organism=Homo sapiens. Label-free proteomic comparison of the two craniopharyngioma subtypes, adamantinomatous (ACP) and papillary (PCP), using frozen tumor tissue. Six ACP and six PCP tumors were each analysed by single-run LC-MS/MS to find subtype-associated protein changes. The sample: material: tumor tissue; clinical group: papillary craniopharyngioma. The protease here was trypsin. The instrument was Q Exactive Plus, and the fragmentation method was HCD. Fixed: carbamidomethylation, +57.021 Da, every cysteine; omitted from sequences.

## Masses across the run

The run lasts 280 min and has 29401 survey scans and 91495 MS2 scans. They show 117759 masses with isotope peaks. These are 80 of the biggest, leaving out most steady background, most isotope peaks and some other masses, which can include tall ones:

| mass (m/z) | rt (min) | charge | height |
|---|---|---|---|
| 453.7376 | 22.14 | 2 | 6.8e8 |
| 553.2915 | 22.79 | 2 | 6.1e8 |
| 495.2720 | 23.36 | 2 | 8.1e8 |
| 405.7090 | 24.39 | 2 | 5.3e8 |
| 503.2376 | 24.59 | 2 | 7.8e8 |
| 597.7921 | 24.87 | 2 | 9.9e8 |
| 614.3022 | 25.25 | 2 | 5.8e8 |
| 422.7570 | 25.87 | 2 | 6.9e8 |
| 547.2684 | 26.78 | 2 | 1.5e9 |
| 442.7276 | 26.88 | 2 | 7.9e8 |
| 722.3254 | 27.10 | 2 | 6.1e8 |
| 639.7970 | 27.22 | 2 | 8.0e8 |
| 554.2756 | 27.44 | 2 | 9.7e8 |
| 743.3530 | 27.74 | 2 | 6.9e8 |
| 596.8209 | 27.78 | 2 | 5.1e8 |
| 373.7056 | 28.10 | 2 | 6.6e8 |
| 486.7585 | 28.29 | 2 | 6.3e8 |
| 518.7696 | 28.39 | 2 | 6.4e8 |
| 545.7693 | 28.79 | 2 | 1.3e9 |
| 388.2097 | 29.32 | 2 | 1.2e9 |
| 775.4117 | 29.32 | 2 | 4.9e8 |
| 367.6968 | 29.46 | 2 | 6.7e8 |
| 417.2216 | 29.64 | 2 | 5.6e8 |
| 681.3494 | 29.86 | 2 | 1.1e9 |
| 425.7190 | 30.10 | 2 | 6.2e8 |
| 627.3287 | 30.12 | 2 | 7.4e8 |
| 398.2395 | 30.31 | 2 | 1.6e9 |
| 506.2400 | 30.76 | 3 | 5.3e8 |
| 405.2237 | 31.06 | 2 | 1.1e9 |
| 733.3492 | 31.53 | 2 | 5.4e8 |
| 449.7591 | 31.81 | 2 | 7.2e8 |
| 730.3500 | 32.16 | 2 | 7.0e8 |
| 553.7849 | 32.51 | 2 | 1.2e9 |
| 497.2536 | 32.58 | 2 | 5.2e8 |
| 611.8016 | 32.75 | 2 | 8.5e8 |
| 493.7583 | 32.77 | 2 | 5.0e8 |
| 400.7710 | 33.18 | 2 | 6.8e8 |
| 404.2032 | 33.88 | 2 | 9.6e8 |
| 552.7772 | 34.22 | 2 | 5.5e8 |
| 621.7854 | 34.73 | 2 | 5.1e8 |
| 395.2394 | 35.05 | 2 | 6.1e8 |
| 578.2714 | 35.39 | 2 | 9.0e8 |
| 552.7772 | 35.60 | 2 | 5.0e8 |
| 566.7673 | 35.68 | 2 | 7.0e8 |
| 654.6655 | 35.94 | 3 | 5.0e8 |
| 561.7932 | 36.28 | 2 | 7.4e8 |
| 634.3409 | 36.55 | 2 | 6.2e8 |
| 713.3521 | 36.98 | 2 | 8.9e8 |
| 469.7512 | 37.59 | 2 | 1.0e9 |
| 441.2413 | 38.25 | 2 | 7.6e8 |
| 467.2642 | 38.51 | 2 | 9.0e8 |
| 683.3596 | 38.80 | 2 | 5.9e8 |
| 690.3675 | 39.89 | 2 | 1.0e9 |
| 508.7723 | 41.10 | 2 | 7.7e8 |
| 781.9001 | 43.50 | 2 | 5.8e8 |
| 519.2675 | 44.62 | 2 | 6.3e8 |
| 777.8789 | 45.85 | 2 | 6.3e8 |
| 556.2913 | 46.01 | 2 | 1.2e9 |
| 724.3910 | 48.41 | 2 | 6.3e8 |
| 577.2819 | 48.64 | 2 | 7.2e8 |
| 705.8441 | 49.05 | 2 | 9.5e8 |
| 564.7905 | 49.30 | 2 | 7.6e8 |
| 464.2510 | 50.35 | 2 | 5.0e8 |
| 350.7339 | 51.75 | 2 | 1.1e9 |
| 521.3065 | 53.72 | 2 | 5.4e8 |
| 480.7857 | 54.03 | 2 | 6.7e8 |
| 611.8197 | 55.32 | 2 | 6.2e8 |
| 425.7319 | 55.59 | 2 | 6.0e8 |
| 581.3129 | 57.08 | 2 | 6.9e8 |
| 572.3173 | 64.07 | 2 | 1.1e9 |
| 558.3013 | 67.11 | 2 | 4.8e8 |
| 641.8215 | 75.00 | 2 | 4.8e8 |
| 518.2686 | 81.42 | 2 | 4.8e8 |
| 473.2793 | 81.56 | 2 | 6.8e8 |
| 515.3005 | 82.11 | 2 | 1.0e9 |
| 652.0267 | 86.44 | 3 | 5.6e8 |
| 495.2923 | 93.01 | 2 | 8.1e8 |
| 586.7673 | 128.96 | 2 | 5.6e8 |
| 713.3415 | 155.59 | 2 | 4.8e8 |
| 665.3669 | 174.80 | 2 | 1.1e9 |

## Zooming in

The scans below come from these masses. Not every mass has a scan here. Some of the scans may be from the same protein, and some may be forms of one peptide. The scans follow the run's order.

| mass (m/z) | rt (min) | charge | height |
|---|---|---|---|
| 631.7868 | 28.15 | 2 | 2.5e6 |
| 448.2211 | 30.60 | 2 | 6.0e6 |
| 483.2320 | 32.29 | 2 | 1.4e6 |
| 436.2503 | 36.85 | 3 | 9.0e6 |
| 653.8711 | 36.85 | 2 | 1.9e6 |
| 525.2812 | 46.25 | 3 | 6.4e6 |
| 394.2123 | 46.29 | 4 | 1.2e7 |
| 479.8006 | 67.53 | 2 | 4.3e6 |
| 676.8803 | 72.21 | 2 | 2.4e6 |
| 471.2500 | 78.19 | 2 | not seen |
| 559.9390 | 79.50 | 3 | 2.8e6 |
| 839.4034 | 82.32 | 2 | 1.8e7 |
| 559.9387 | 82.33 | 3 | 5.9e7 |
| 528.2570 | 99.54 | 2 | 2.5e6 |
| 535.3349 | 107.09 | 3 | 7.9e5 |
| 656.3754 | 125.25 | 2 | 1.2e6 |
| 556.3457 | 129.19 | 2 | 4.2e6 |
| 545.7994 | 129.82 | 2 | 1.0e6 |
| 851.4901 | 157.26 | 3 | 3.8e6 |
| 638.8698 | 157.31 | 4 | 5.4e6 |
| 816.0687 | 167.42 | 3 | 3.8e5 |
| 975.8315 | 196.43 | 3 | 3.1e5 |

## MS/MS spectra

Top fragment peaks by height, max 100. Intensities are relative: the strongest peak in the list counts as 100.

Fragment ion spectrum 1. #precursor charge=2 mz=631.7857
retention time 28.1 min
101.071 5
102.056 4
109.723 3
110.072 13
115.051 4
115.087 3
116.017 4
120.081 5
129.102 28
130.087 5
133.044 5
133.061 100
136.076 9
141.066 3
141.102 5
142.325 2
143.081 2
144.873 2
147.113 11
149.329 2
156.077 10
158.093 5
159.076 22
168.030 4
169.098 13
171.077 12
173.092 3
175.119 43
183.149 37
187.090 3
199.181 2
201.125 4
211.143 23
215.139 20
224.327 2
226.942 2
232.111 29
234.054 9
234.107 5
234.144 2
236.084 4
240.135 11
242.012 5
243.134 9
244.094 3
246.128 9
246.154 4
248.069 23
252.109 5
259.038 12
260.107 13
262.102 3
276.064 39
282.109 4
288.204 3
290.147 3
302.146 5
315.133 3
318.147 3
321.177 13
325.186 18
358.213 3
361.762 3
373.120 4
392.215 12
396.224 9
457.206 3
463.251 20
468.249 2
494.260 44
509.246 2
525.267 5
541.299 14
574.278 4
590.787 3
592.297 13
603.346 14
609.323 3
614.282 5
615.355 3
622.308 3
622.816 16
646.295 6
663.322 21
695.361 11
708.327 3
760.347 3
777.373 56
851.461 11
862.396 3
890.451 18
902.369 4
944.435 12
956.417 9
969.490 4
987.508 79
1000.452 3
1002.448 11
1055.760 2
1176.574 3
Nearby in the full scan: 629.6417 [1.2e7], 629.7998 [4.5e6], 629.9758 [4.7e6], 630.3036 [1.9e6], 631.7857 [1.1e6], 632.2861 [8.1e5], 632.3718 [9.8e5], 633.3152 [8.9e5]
Annotated peaks:
102.056 → imm E
129.102 → y(1)-H2O
130.087 → y(1)-NH3
133.044 → imm C(cam)
147.113 → y(1)
234.144 → y(2)
248.069 → a(2)
276.064 → b(2)
321.177 → y(3)
325.186 → PLN internal
373.120 → b(3)
392.215 → y(4)
396.224 → PLNA internal
463.251 → y(5)
494.260 → y(10)(2+)
525.267 → PLNAE internal
574.278 → y(11)(2+)
592.297 → y(6)
646.295 → y(7)-NH3
663.322 → y(7)
760.347 → y(8)-NH3
777.373 → y(8)
890.451 → y(9)
969.490 → y(10)-H2O
987.508 → y(10)
Best candidate: DCPLNAEAASSK, 99%

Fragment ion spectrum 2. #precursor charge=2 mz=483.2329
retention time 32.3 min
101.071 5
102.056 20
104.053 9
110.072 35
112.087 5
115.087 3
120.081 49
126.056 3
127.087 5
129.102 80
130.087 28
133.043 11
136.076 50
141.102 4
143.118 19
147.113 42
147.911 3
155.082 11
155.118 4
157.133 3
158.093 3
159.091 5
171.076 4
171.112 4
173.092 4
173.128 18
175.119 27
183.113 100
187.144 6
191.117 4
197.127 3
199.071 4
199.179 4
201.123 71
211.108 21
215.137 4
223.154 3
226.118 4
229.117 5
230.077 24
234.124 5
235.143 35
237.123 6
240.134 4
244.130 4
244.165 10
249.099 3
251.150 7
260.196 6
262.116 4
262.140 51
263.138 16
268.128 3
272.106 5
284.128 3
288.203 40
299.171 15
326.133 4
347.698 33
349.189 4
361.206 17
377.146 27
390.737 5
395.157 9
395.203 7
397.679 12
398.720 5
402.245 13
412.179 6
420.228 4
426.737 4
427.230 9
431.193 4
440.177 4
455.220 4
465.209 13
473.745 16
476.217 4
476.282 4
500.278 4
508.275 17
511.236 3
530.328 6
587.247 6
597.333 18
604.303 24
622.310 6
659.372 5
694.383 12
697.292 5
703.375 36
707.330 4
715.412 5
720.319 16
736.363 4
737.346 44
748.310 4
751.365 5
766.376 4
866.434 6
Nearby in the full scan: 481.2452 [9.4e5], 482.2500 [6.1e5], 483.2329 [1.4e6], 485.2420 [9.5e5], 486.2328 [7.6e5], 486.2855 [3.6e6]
Annotated peaks:
102.056 → a(1)
120.081 → imm F
129.102 → y(1)-H2O
130.087 → y(1)-NH3
147.113 → y(1)
201.123 → a(2)
211.108 → b(2)-H2O
229.117 → b(2)
244.130 → y(2)-H2O
262.140 → y(2)
326.133 → b(3)-H2O
361.206 → y(3)
377.146 → DNF internal
440.177 → b(4)-H2O
476.217 → VDNF internal
508.275 → y(4)
587.247 → b(5)-H2O
604.303 → y(5)-H2O
622.310 → y(5)
720.319 → y(6)-NH3
737.346 → y(6)
Best candidate: EVDNFVDK, 99%

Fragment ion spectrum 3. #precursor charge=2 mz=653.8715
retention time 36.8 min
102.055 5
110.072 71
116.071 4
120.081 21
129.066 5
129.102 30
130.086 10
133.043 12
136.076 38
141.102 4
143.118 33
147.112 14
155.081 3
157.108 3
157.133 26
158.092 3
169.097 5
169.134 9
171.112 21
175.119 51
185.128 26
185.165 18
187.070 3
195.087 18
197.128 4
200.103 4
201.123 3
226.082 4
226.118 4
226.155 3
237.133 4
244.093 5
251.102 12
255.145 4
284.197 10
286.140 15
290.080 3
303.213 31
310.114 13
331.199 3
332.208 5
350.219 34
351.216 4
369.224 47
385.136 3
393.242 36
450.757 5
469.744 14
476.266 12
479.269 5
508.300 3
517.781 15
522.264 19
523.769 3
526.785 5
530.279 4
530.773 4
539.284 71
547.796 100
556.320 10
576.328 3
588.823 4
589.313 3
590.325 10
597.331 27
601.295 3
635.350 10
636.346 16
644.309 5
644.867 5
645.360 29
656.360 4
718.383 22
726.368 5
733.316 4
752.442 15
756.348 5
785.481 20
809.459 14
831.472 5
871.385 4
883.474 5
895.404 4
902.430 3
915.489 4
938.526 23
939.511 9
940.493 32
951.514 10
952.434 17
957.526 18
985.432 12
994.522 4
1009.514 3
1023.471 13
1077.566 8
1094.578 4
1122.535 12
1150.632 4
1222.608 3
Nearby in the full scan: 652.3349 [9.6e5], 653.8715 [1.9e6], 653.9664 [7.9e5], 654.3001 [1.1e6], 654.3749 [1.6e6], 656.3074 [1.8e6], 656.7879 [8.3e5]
Annotated peaks:
110.072 → imm H
120.081 → imm F
157.108 → y(1)-H2O
158.092 → y(1)-NH3
175.119 → y(1)
185.165 → a(2)
195.087 → HG internal
237.133 → VH internal
255.145 → y(2)-NH3
286.140 → GDI internal
310.114 → HGD internal
332.208 → b(3)-H2O
350.219 → b(3)
351.216 → y(3)-H2O
369.224 → y(3)
393.242 → y(6)(2+)
450.757 → y(7)(2+)
479.269 → y(8)(2+)
508.300 → y(4)-NH3
522.264 → b(5)
539.284 → y(9)-NH3(2+)
547.796 → y(9)(2+)
588.823 → y(10)-NH3(2+)
597.331 → y(10)(2+)
635.350 → b(6)
644.867 → precursor-H2O(2+)
645.360 → precursor-NH3(2+)
785.481 → y(6)
883.474 → y(7)-NH3
938.526 → b(8)
939.511 → y(8)-H2O
940.493 → y(8)-NH3
957.526 → y(8)
1077.566 → y(9)-NH3
1094.578 → y(9)
Best candidate: LVHGDIFRPPR, 99%
Likely also present: AIVAGDQNVEYK, charge 2, m/z 653.84; its peaks: y(1) 147.112, b(2) 185.128, b(3) 284.197, y(8) 952.434, y(9) 1023.471, y(10) 1122.535

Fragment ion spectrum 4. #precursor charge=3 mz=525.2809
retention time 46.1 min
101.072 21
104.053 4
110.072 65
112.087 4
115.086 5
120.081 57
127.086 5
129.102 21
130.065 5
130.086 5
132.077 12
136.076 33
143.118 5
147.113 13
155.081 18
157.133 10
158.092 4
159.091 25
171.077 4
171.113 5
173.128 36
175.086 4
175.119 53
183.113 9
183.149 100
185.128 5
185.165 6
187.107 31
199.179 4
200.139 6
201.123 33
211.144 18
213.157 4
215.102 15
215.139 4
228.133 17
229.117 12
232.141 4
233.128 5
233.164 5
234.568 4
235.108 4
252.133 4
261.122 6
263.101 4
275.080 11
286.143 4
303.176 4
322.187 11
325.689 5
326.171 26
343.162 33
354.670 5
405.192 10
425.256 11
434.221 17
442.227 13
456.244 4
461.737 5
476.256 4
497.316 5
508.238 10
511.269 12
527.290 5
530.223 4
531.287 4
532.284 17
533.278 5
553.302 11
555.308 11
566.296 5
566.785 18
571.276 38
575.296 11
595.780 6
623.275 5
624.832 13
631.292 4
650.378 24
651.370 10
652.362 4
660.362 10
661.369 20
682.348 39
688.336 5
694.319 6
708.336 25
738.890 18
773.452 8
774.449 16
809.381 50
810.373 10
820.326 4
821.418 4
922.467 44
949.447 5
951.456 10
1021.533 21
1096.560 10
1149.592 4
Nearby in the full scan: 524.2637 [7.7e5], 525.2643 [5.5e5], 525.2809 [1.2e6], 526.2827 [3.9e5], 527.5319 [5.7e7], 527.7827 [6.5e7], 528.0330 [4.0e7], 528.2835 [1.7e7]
Annotated peaks:
101.072 → imm Q
104.053 → imm M
110.072 → imm H
112.087 → imm R-NH3
158.092 → y(1)-NH3
175.119 → y(1)
183.149 → a(2)
185.165 → VI-CO internal
187.107 → DV-CO internal
200.139 → VQ-CO internal
201.123 → ID-CO internal
211.144 → b(2)
213.157 → VI internal
215.102 → DV internal
215.139 → IT internal
228.133 → VQ internal
229.117 → ID internal
286.143 → y(4)(2+)
303.176 → y(2)
326.171 → b(3)
343.162 → DVQ internal
354.670 → y(5)(2+)
405.192 → y(6)(2+)
434.221 → y(3)
442.227 → DVQV internal
456.244 → IDVQ internal
461.737 → y(7)(2+)
511.269 → y(8)(2+)
553.302 → b(5)
566.296 → y(9)-H2O(2+)
566.785 → y(9)-NH3(2+)
571.276 → y(4)
575.296 → y(9)(2+)
624.832 → y(10)(2+)
652.362 → b(6)
682.348 → y(11)(2+)
708.336 → y(5)
738.890 → y(12)(2+)
809.381 → y(6)
922.467 → y(7)
1021.533 → y(8)
1149.592 → y(9)
Best candidate: PIDVQVITHHMQR, 99%

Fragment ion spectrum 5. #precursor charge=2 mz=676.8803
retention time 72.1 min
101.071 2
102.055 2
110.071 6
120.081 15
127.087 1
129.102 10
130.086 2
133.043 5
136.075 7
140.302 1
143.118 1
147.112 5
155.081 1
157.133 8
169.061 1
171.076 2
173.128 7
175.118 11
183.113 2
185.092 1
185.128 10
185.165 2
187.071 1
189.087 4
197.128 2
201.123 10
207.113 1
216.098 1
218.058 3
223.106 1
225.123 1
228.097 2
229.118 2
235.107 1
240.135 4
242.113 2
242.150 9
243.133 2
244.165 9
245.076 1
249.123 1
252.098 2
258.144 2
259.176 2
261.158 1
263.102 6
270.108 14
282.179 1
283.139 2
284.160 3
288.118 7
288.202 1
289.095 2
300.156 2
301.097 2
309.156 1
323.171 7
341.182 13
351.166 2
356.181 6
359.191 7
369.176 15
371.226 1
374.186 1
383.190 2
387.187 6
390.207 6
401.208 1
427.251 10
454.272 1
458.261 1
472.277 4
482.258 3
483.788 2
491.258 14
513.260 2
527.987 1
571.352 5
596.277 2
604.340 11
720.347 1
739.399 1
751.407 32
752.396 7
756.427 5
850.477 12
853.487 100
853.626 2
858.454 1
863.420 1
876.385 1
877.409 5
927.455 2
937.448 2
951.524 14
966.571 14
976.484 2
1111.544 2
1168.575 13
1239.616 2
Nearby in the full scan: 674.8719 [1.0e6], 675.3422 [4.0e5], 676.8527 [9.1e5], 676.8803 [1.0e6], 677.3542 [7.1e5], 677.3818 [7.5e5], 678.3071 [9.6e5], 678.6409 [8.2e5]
Annotated peaks:
101.071 → imm Q
102.055 → a(1)
169.061 → b(2)-H2O
175.118 → y(1)
187.071 → b(2)
240.135 → GTV-H2O internal
258.144 → GTV internal
270.108 → b(3)-H2O
283.139 → PGQ internal
284.160 → SPV internal
288.118 → b(3)
288.202 → y(2)
359.191 → a(4)
369.176 → b(4)-H2O
371.226 → GTVL internal
387.187 → b(4)
427.251 → y(8)(2+)
482.258 → b(5)-H2O
483.788 → y(9)(2+)
571.352 → y(5)
756.427 → y(7)
853.487 → y(8)
966.571 → y(9)
Best candidate: EGTVLPGQSPVLR, 99%

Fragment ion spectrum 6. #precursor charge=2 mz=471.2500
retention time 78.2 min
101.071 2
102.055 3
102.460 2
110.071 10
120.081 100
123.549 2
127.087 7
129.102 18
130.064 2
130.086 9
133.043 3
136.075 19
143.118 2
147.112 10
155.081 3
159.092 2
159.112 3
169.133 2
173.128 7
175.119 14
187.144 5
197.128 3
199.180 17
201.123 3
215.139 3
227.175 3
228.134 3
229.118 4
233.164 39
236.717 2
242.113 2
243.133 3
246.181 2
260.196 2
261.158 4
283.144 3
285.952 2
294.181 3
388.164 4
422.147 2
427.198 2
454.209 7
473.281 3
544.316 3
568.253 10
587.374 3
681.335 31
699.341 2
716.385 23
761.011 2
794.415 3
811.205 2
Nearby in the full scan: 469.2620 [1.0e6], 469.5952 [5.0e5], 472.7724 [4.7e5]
Annotated peaks:
120.081 → imm F
129.102 → y(1)-H2O
130.086 → y(1)-NH3
133.043 → imm C(cam)
147.112 → y(1)
199.180 → II-CO internal
227.175 → II internal
228.134 → IN internal
233.164 → a(2)
261.158 → b(2)
294.181 → y(2)
388.164 → INC internal
422.147 → NCF internal
454.209 → y(3)
568.253 → y(4)
681.335 → y(5)
794.415 → y(6)
Best candidate: FIINCFK, 99%

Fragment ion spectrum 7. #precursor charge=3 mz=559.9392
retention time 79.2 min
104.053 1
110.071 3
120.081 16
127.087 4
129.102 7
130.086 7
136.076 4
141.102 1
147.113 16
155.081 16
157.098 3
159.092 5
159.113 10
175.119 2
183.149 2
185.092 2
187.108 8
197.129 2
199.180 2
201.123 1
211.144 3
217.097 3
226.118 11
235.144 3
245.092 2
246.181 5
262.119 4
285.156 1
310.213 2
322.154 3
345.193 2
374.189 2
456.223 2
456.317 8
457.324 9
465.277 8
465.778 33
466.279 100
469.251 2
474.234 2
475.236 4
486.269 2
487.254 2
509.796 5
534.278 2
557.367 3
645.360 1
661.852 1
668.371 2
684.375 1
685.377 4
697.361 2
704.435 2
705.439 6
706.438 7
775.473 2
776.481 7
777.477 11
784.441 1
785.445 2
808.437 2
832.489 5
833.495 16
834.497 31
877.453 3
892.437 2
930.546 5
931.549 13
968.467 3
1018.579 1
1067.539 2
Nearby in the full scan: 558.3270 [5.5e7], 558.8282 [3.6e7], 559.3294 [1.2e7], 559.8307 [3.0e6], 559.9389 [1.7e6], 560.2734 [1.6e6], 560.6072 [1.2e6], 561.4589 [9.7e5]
Annotated peaks:
110.071 → imm H
120.081 → imm F
129.102 → y(1)-H2O
130.086 → y(1)-NH3
136.076 → imm Y
147.113 → y(1)
159.092 → imm W
201.123 → y(2)-NH3
245.092 → b(2)-NH3
262.119 → b(2)
469.251 → y(4)
534.278 → y(10)(2+)
697.361 → y(6)
1067.539 → y(10)
Best candidate: FNWYVDGVEVHNAK, 90%

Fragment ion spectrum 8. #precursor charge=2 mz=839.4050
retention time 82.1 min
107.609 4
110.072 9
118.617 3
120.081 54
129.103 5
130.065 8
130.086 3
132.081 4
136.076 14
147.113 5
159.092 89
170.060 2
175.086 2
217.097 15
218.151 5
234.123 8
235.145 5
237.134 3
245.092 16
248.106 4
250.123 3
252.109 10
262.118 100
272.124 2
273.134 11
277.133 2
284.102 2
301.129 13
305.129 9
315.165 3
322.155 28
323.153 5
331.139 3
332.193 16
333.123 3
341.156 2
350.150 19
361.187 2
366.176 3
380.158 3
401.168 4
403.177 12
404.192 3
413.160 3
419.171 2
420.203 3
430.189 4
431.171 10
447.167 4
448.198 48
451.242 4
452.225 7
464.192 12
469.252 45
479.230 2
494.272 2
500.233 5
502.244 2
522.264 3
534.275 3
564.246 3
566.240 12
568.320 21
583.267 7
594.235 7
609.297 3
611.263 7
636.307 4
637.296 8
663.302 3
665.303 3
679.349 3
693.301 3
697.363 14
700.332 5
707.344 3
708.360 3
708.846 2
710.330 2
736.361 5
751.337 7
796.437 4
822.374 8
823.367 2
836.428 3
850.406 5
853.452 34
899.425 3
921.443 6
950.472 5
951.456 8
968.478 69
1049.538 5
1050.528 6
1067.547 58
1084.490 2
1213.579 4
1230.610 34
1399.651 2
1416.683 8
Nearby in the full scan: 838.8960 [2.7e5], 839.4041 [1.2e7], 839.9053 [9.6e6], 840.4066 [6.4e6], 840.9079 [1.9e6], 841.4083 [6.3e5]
Same neutral mass as scan 7, in a different charge state, but 3 min later. The peaks in common include that scan's b(2), y(1), y(4), y(6), y(10) and y(10)(2+).
Annotated peaks:
110.072 → imm H
120.081 → imm F
129.103 → y(1)-H2O
130.086 → y(1)-NH3
136.076 → imm Y
147.113 → y(1)
159.092 → imm W
218.151 → y(2)
234.123 → a(2)
237.134 → VH internal
245.092 → b(2)-NH3
252.109 → HN internal
262.118 → b(2)
272.124 → VDG internal
273.134 → NW-CO internal
301.129 → NW internal
315.165 → y(3)-NH3
322.155 → WY-CO internal
332.193 → y(3)
350.150 → WY internal
366.176 → EVH internal
401.168 → DGVE internal
420.203 → a(3)
430.189 → b(3)-H2O
431.171 → b(3)-NH3
448.198 → b(3)
451.242 → y(4)-H2O
452.225 → y(4)-NH3
464.192 → NWY internal
469.252 → y(4)
534.275 → y(10)(2+)
564.246 → WYVD internal
568.320 → y(5)
583.267 → a(4)
594.235 → b(4)-NH3
611.263 → b(4)
665.303 → b(11)-NH3(2+)
679.349 → y(6)-H2O
693.301 → b(5)-NH3
697.363 → y(6)
700.332 → y(12)-NH3(2+)
708.846 → y(12)(2+)
710.330 → b(5)
796.437 → y(7)
836.428 → y(8)-NH3
853.452 → y(8)
950.472 → y(9)-H2O
951.456 → y(9)-NH3
968.478 → y(9)
1049.538 → y(10)-H2O
1050.528 → y(10)-NH3
1067.547 → y(10)
1213.579 → y(11)-NH3
1230.610 → y(11)
1399.651 → y(12)-NH3
1416.683 → y(12)
Best candidate: FNWYVDGVEVHNAK, 99%

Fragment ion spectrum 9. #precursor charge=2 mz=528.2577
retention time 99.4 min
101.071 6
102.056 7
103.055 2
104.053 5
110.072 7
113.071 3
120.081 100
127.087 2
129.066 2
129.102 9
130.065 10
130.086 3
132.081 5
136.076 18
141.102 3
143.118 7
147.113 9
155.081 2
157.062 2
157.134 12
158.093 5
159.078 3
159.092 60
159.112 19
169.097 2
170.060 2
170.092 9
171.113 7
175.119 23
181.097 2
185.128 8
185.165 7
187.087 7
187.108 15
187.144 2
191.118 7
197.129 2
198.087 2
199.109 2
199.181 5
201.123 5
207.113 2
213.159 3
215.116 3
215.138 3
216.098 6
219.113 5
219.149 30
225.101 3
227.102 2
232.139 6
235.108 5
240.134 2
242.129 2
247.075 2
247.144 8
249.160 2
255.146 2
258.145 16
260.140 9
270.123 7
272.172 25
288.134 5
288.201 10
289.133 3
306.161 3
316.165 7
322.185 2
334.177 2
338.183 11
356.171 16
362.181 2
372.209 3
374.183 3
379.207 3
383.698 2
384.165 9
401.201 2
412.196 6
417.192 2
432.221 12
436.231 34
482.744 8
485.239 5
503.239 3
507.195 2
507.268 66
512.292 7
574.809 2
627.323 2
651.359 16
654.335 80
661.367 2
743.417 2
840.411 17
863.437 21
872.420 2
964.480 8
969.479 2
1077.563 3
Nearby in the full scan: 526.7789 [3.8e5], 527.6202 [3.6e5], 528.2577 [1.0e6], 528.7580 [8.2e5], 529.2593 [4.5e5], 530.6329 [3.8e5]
Annotated peaks:
101.071 → AG-CO internal
120.081 → imm F
129.066 → AG internal
158.093 → y(1)-NH3
159.078 → GT internal
159.092 → imm W
175.119 → y(1)
191.118 → FA-CO internal
198.087 → b(3)-H2O
215.116 → y(2)-NH3
216.098 → b(3)
219.113 → FA internal
232.139 → y(2)
260.140 → TW-CO internal
270.123 → TW-H2O internal
288.134 → TW internal
362.181 → y(3)-NH3
379.207 → y(3)
384.165 → b(4)-H2O
412.196 → y(7)-NH3(2+)
436.231 → y(4)
507.268 → y(5)
654.335 → y(6)
840.411 → y(7)
Best candidate: GGTWFAGFGR, 99%
Likely also present: VFSVAITPDHLEPR, charge 3, m/z 527.62; its peaks: b(2) 247.144, y(2) 272.172, b(3) 334.177, y(5) 651.359, y(7) 863.437, y(8) 964.480, y(9) 1077.563

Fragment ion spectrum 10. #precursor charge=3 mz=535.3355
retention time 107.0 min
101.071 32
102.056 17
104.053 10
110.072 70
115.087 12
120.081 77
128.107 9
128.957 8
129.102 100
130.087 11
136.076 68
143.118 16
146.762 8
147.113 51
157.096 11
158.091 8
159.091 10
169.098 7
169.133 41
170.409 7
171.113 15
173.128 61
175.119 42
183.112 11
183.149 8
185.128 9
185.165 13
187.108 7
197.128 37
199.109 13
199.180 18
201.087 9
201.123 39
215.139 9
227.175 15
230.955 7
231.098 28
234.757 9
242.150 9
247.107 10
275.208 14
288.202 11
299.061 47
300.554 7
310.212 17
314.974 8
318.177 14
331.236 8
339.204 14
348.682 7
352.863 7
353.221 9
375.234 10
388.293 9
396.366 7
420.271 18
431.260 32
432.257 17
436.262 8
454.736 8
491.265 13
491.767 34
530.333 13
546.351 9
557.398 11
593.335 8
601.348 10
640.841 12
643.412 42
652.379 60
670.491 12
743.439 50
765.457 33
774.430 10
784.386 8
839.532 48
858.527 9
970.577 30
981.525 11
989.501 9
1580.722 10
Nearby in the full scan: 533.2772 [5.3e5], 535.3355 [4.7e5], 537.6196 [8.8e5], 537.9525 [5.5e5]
Annotated peaks:
101.071 → imm Q
129.102 → y(1)-H2O
130.087 → y(1)-NH3
147.113 → y(1)
169.098 → b(3)-NH3(2+)
318.177 → y(3)
420.271 → y(8)(2+)
431.260 → y(4)
530.333 → y(5)
643.412 → y(6)
652.379 → b(6)
765.457 → b(7)
839.532 → y(8)
Best candidate: KPQLQGIPVLVLGNK, 99%

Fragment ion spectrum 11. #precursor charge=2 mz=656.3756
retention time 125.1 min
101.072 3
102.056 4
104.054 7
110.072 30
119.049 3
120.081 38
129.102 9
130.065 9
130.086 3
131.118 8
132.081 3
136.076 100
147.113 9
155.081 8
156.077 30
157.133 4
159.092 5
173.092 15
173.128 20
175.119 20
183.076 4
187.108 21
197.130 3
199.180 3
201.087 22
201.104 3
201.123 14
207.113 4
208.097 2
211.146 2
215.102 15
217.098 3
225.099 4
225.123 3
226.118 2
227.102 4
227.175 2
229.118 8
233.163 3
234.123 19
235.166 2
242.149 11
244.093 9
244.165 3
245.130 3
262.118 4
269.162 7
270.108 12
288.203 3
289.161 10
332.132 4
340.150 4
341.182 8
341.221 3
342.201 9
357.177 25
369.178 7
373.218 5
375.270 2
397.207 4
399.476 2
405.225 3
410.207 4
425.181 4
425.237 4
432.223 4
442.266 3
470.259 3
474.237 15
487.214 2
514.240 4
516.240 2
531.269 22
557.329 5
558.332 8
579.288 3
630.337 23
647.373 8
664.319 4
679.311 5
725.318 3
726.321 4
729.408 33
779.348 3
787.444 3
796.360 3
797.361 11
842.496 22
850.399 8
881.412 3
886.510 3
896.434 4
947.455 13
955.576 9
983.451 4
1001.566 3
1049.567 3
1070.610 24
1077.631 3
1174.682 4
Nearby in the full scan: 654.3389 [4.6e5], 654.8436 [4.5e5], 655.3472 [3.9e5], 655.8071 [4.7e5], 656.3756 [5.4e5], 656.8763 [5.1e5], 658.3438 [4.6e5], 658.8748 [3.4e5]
Annotated peaks:
101.072 → imm Q
104.054 → imm M
175.119 → y(1)
225.123 → b(2)-NH3
242.149 → b(2)
340.150 → b(3)-NH3
342.201 → DLL internal
357.177 → b(3)
442.266 → a(4)
470.259 → b(4)
514.240 → y(4)-NH3
531.269 → y(4)
630.337 → y(5)
647.373 → precursor-H2O(2+)
729.408 → y(6)
842.496 → y(7)
955.576 → y(8)
1070.610 → y(9)
Best candidate: LQDLLVVPMQR, 99%

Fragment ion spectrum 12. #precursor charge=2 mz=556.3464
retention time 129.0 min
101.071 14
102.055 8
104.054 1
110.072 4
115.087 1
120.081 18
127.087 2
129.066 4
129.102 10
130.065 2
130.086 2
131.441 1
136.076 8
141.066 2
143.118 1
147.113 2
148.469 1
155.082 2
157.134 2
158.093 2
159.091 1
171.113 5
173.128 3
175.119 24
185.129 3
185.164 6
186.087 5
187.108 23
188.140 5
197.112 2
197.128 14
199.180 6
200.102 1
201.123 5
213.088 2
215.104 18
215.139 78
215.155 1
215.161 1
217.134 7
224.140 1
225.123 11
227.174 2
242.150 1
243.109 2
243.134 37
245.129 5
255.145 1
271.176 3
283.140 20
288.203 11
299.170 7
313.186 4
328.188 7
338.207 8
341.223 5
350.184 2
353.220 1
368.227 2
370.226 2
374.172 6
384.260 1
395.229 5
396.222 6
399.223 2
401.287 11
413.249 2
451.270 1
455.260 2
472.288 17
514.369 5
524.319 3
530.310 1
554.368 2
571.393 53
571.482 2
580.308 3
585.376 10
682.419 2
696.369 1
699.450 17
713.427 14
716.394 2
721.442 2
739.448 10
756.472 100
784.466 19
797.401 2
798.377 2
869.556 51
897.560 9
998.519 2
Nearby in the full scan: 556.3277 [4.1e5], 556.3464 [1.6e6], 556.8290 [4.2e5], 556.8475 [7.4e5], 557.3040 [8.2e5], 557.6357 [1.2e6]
Annotated peaks:
101.071 → imm Q
102.055 → a(1)
143.118 → LG-CO internal
158.093 → y(1)-NH3
171.113 → LG internal
175.119 → y(1)
186.087 → GQ internal
199.180 → LL-CO internal
215.139 → a(2)
225.123 → b(2)-H2O
227.174 → LL internal
243.109 → GQG internal
243.134 → b(2)
271.176 → y(2)-NH3
288.203 → y(2)
299.170 → LGQ internal
338.207 → b(3)-H2O
370.226 → y(7)-NH3(2+)
384.260 → y(3)-NH3
395.229 → b(4)-H2O
401.287 → y(3)
514.369 → y(4)
554.368 → y(5)-NH3
571.393 → y(5)
580.308 → b(6)-H2O
682.419 → y(6)-NH3
699.450 → y(6)
739.448 → y(7)-NH3
756.472 → y(7)
869.556 → y(8)
Best candidate: ELLGQGLLLR, 99%

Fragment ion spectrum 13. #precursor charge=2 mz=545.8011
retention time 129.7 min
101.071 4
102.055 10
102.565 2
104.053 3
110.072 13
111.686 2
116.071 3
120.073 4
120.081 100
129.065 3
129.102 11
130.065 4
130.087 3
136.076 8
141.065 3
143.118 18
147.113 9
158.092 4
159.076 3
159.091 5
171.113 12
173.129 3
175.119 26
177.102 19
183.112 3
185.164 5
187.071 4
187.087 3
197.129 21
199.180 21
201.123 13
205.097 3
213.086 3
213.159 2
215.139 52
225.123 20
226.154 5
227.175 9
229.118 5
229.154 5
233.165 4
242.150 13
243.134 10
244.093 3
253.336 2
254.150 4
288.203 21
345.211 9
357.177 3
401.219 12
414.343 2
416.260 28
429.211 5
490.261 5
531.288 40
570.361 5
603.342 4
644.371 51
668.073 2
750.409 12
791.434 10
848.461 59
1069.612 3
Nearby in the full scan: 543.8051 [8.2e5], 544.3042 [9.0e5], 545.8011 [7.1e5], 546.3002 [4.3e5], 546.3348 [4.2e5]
Annotated peaks:
101.071 → imm Q
102.055 → a(1)
120.081 → imm F
143.118 → LG-CO internal
158.092 → y(1)-NH3
171.113 → LG internal
175.119 → y(1)
177.102 → GF-CO internal
201.123 → LD-CO internal
205.097 → GF internal
215.139 → a(2)
225.123 → b(2)-H2O
229.118 → LD internal
242.150 → QL internal
243.134 → b(2)
244.093 → DQ internal
288.203 → y(2)
357.177 → LDQ internal
416.260 → y(3)
429.211 → b(4)-H2O
531.288 → y(4)
644.371 → y(5)
791.434 → y(6)
848.461 → y(7)
Best candidate: ELGFLDQLR, 90%

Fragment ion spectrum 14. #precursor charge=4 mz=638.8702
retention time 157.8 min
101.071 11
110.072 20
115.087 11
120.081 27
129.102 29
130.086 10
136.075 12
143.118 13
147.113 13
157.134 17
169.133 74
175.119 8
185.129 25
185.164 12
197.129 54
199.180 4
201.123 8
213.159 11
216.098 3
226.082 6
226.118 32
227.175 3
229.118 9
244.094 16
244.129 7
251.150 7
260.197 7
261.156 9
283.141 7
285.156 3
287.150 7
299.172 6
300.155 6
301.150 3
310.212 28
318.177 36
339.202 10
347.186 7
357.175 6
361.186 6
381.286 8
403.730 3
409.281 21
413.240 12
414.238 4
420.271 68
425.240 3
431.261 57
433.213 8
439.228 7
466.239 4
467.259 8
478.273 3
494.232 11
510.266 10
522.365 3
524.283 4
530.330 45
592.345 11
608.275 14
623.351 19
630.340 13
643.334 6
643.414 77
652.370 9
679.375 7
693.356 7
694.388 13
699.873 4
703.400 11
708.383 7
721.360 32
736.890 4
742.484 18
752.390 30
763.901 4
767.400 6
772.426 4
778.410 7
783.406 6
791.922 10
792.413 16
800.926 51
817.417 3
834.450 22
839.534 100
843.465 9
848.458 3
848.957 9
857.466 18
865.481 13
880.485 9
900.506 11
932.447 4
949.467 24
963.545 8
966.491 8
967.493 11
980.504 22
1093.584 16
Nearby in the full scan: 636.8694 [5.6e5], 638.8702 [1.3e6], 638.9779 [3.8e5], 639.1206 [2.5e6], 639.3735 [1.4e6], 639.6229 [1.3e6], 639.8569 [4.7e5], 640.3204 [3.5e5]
Relative to scan 10, the neutral mass is about 948.47 Da heavier. Shared peaks include scan 10's y(1), y(3), y(4), y(5), y(6), y(8) and y(8)(2+).
Annotated peaks:
101.071 → imm Q
110.072 → imm H
129.102 → y(1)-H2O
130.086 → y(1)-NH3
147.113 → y(1)
169.133 → PV-CO internal
185.164 → VL-CO internal
197.129 → PV internal
199.180 → LL-CO internal
201.123 → LD-CO internal
213.159 → VL internal
216.098 → a(2)
226.082 → b(2)-H2O
226.118 → PQ internal
227.175 → LL internal
229.118 → LD internal
244.094 → b(2)
244.129 → y(2)-NH3
251.150 → LH internal
261.156 → y(2)
285.156 → LGN internal
299.172 → LQG internal
301.150 → y(3)-NH3
310.212 → IPV internal
318.177 → y(3)
339.202 → PQL internal
357.175 → b(3)
361.186 → b(6)(2+)
409.281 → PVLV internal
414.238 → y(4)-NH3
420.271 → y(8)(2+)
431.261 → y(4)
466.239 → b(8)-H2O(2+)
467.259 → PQLQ internal
478.273 → LHNL internal
494.232 → b(4)
522.365 → PVLVL internal
524.283 → PQLQG internal
530.330 → y(5)
608.275 → b(5)
643.334 → b(11)-NH3(2+)
643.414 → y(6)
699.873 → b(12)-NH3(2+)
708.383 → b(12)(2+)
721.360 → b(6)
742.484 → y(7)
763.901 → b(13)-NH3(2+)
772.426 → b(13)(2+)
791.922 → b(14)-H2O(2+)
792.413 → b(14)-NH3(2+)
800.926 → b(14)(2+)
817.417 → b(7)-NH3
834.450 → b(7)
839.534 → y(8)
848.458 → b(15)-H2O(2+)
848.957 → b(15)-NH3(2+)
857.466 → b(15)(2+)
932.447 → b(8)-NH3
949.467 → b(8)
Best candidate: NELHNLLDKPQLQGIPVLVLGNK, 99%

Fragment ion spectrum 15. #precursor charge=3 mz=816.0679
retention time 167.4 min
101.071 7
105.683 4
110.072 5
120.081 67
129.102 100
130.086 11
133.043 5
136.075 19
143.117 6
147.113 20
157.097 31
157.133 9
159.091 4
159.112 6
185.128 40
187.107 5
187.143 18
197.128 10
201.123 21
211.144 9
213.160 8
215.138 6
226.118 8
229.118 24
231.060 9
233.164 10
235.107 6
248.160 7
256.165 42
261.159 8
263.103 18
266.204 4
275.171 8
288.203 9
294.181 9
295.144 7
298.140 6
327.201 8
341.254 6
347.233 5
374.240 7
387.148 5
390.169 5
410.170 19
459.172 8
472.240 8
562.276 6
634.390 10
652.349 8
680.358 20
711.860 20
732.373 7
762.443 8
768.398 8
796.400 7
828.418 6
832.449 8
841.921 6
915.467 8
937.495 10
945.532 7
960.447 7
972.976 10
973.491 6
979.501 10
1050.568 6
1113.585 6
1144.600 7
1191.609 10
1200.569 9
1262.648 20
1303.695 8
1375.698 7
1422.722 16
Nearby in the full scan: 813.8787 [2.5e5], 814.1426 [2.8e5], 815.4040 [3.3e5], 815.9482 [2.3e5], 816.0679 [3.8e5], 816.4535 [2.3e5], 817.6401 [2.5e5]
Annotated peaks: no ion series assigned
Best candidate: unknown

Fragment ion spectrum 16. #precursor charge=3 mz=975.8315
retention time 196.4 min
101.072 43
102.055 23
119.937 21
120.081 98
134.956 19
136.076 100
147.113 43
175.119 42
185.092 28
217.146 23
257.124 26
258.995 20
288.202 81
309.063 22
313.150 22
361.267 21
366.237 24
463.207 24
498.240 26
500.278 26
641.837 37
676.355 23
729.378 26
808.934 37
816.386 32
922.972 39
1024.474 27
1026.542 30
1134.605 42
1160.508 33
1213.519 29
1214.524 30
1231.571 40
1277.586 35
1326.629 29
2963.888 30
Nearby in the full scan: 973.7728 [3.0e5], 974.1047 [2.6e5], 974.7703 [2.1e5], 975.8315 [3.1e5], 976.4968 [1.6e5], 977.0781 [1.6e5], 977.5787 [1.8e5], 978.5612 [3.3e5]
Annotated peaks:
101.072 → imm Q
102.055 → imm E
175.119 → y(1)
288.202 → y(2)
500.278 → y(4)
641.837 → b(11)(2+)
816.386 → y(7)
1026.542 → b(9)
1160.508 → y(10)
1214.524 → y(11)-NH3
1231.571 → y(11)
1326.629 → y(12)-H2O
Best candidate: KPTETQELVQQVLSLATQDSDNPDLR, 90%

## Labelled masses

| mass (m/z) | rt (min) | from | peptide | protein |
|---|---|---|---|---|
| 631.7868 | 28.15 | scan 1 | DCPLNAEAASSK | AP1B1 |
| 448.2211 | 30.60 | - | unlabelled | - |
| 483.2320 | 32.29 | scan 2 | EVDNFVDK | ARCN1 |
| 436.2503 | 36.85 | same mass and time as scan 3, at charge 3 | LVHGDIFRPPR | TM9SF2 |
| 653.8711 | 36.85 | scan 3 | LVHGDIFRPPR | TM9SF2 |
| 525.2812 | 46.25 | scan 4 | PIDVQVITHHMQR | ACTR3 |
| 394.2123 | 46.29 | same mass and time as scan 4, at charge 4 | PIDVQVITHHMQR | ACTR3 |
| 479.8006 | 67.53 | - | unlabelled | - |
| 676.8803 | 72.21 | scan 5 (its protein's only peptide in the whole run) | EGTVLPGQSPVLR | PTBP3 (rests on one peptide) |
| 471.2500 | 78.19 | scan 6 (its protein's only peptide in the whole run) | FIINCFK | MOSPD2 (rests on one peptide) |
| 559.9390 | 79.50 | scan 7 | FNWYVDGVEVHNAK | Immunoglobulin gamma-1 heavy chain (P0DOX5) (or a close relative) |
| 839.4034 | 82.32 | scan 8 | FNWYVDGVEVHNAK | Immunoglobulin gamma-1 heavy chain (P0DOX5) (or a close relative) |
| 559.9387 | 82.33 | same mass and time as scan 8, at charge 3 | FNWYVDGVEVHNAK | Immunoglobulin gamma-1 heavy chain (P0DOX5) (or a close relative) |
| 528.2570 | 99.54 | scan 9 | GGTWFAGFGR | NDUFV1 |
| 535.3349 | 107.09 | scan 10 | KPQLQGIPVLVLGNK | ARL8B (or a close relative) |
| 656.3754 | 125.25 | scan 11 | LQDLLVVPMQR | VAV2 |
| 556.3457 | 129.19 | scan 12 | ELLGQGLLLR | EIF3CL (or a close relative) |
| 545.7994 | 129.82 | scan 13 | ELGFLDQLR | EOGT |
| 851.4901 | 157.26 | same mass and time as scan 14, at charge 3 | NELHNLLDKPQLQGIPVLVLGNK | ARL8B (or a close relative) |
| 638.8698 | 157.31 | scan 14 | NELHNLLDKPQLQGIPVLVLGNK | ARL8B (or a close relative) |
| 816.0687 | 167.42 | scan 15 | unlabelled | - |
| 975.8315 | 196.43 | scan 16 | KPTETQELVQQVLSLATQDSDNPDLR | AP1B1 |

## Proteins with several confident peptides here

- Scans 1 and 16: 2 peptides of AP-1 complex subunit beta-1 (AP1B1, Q10567). These scans cover residues 495-520 and 865-876 of its 949 residues.
- Scans 10 and 14: 2 peptides of ADP-ribosylation factor-like protein 8B (ARL8B, Q9NVJ2). These scans cover residues 109-131 of its 186 residues. Each could also come from a close relative.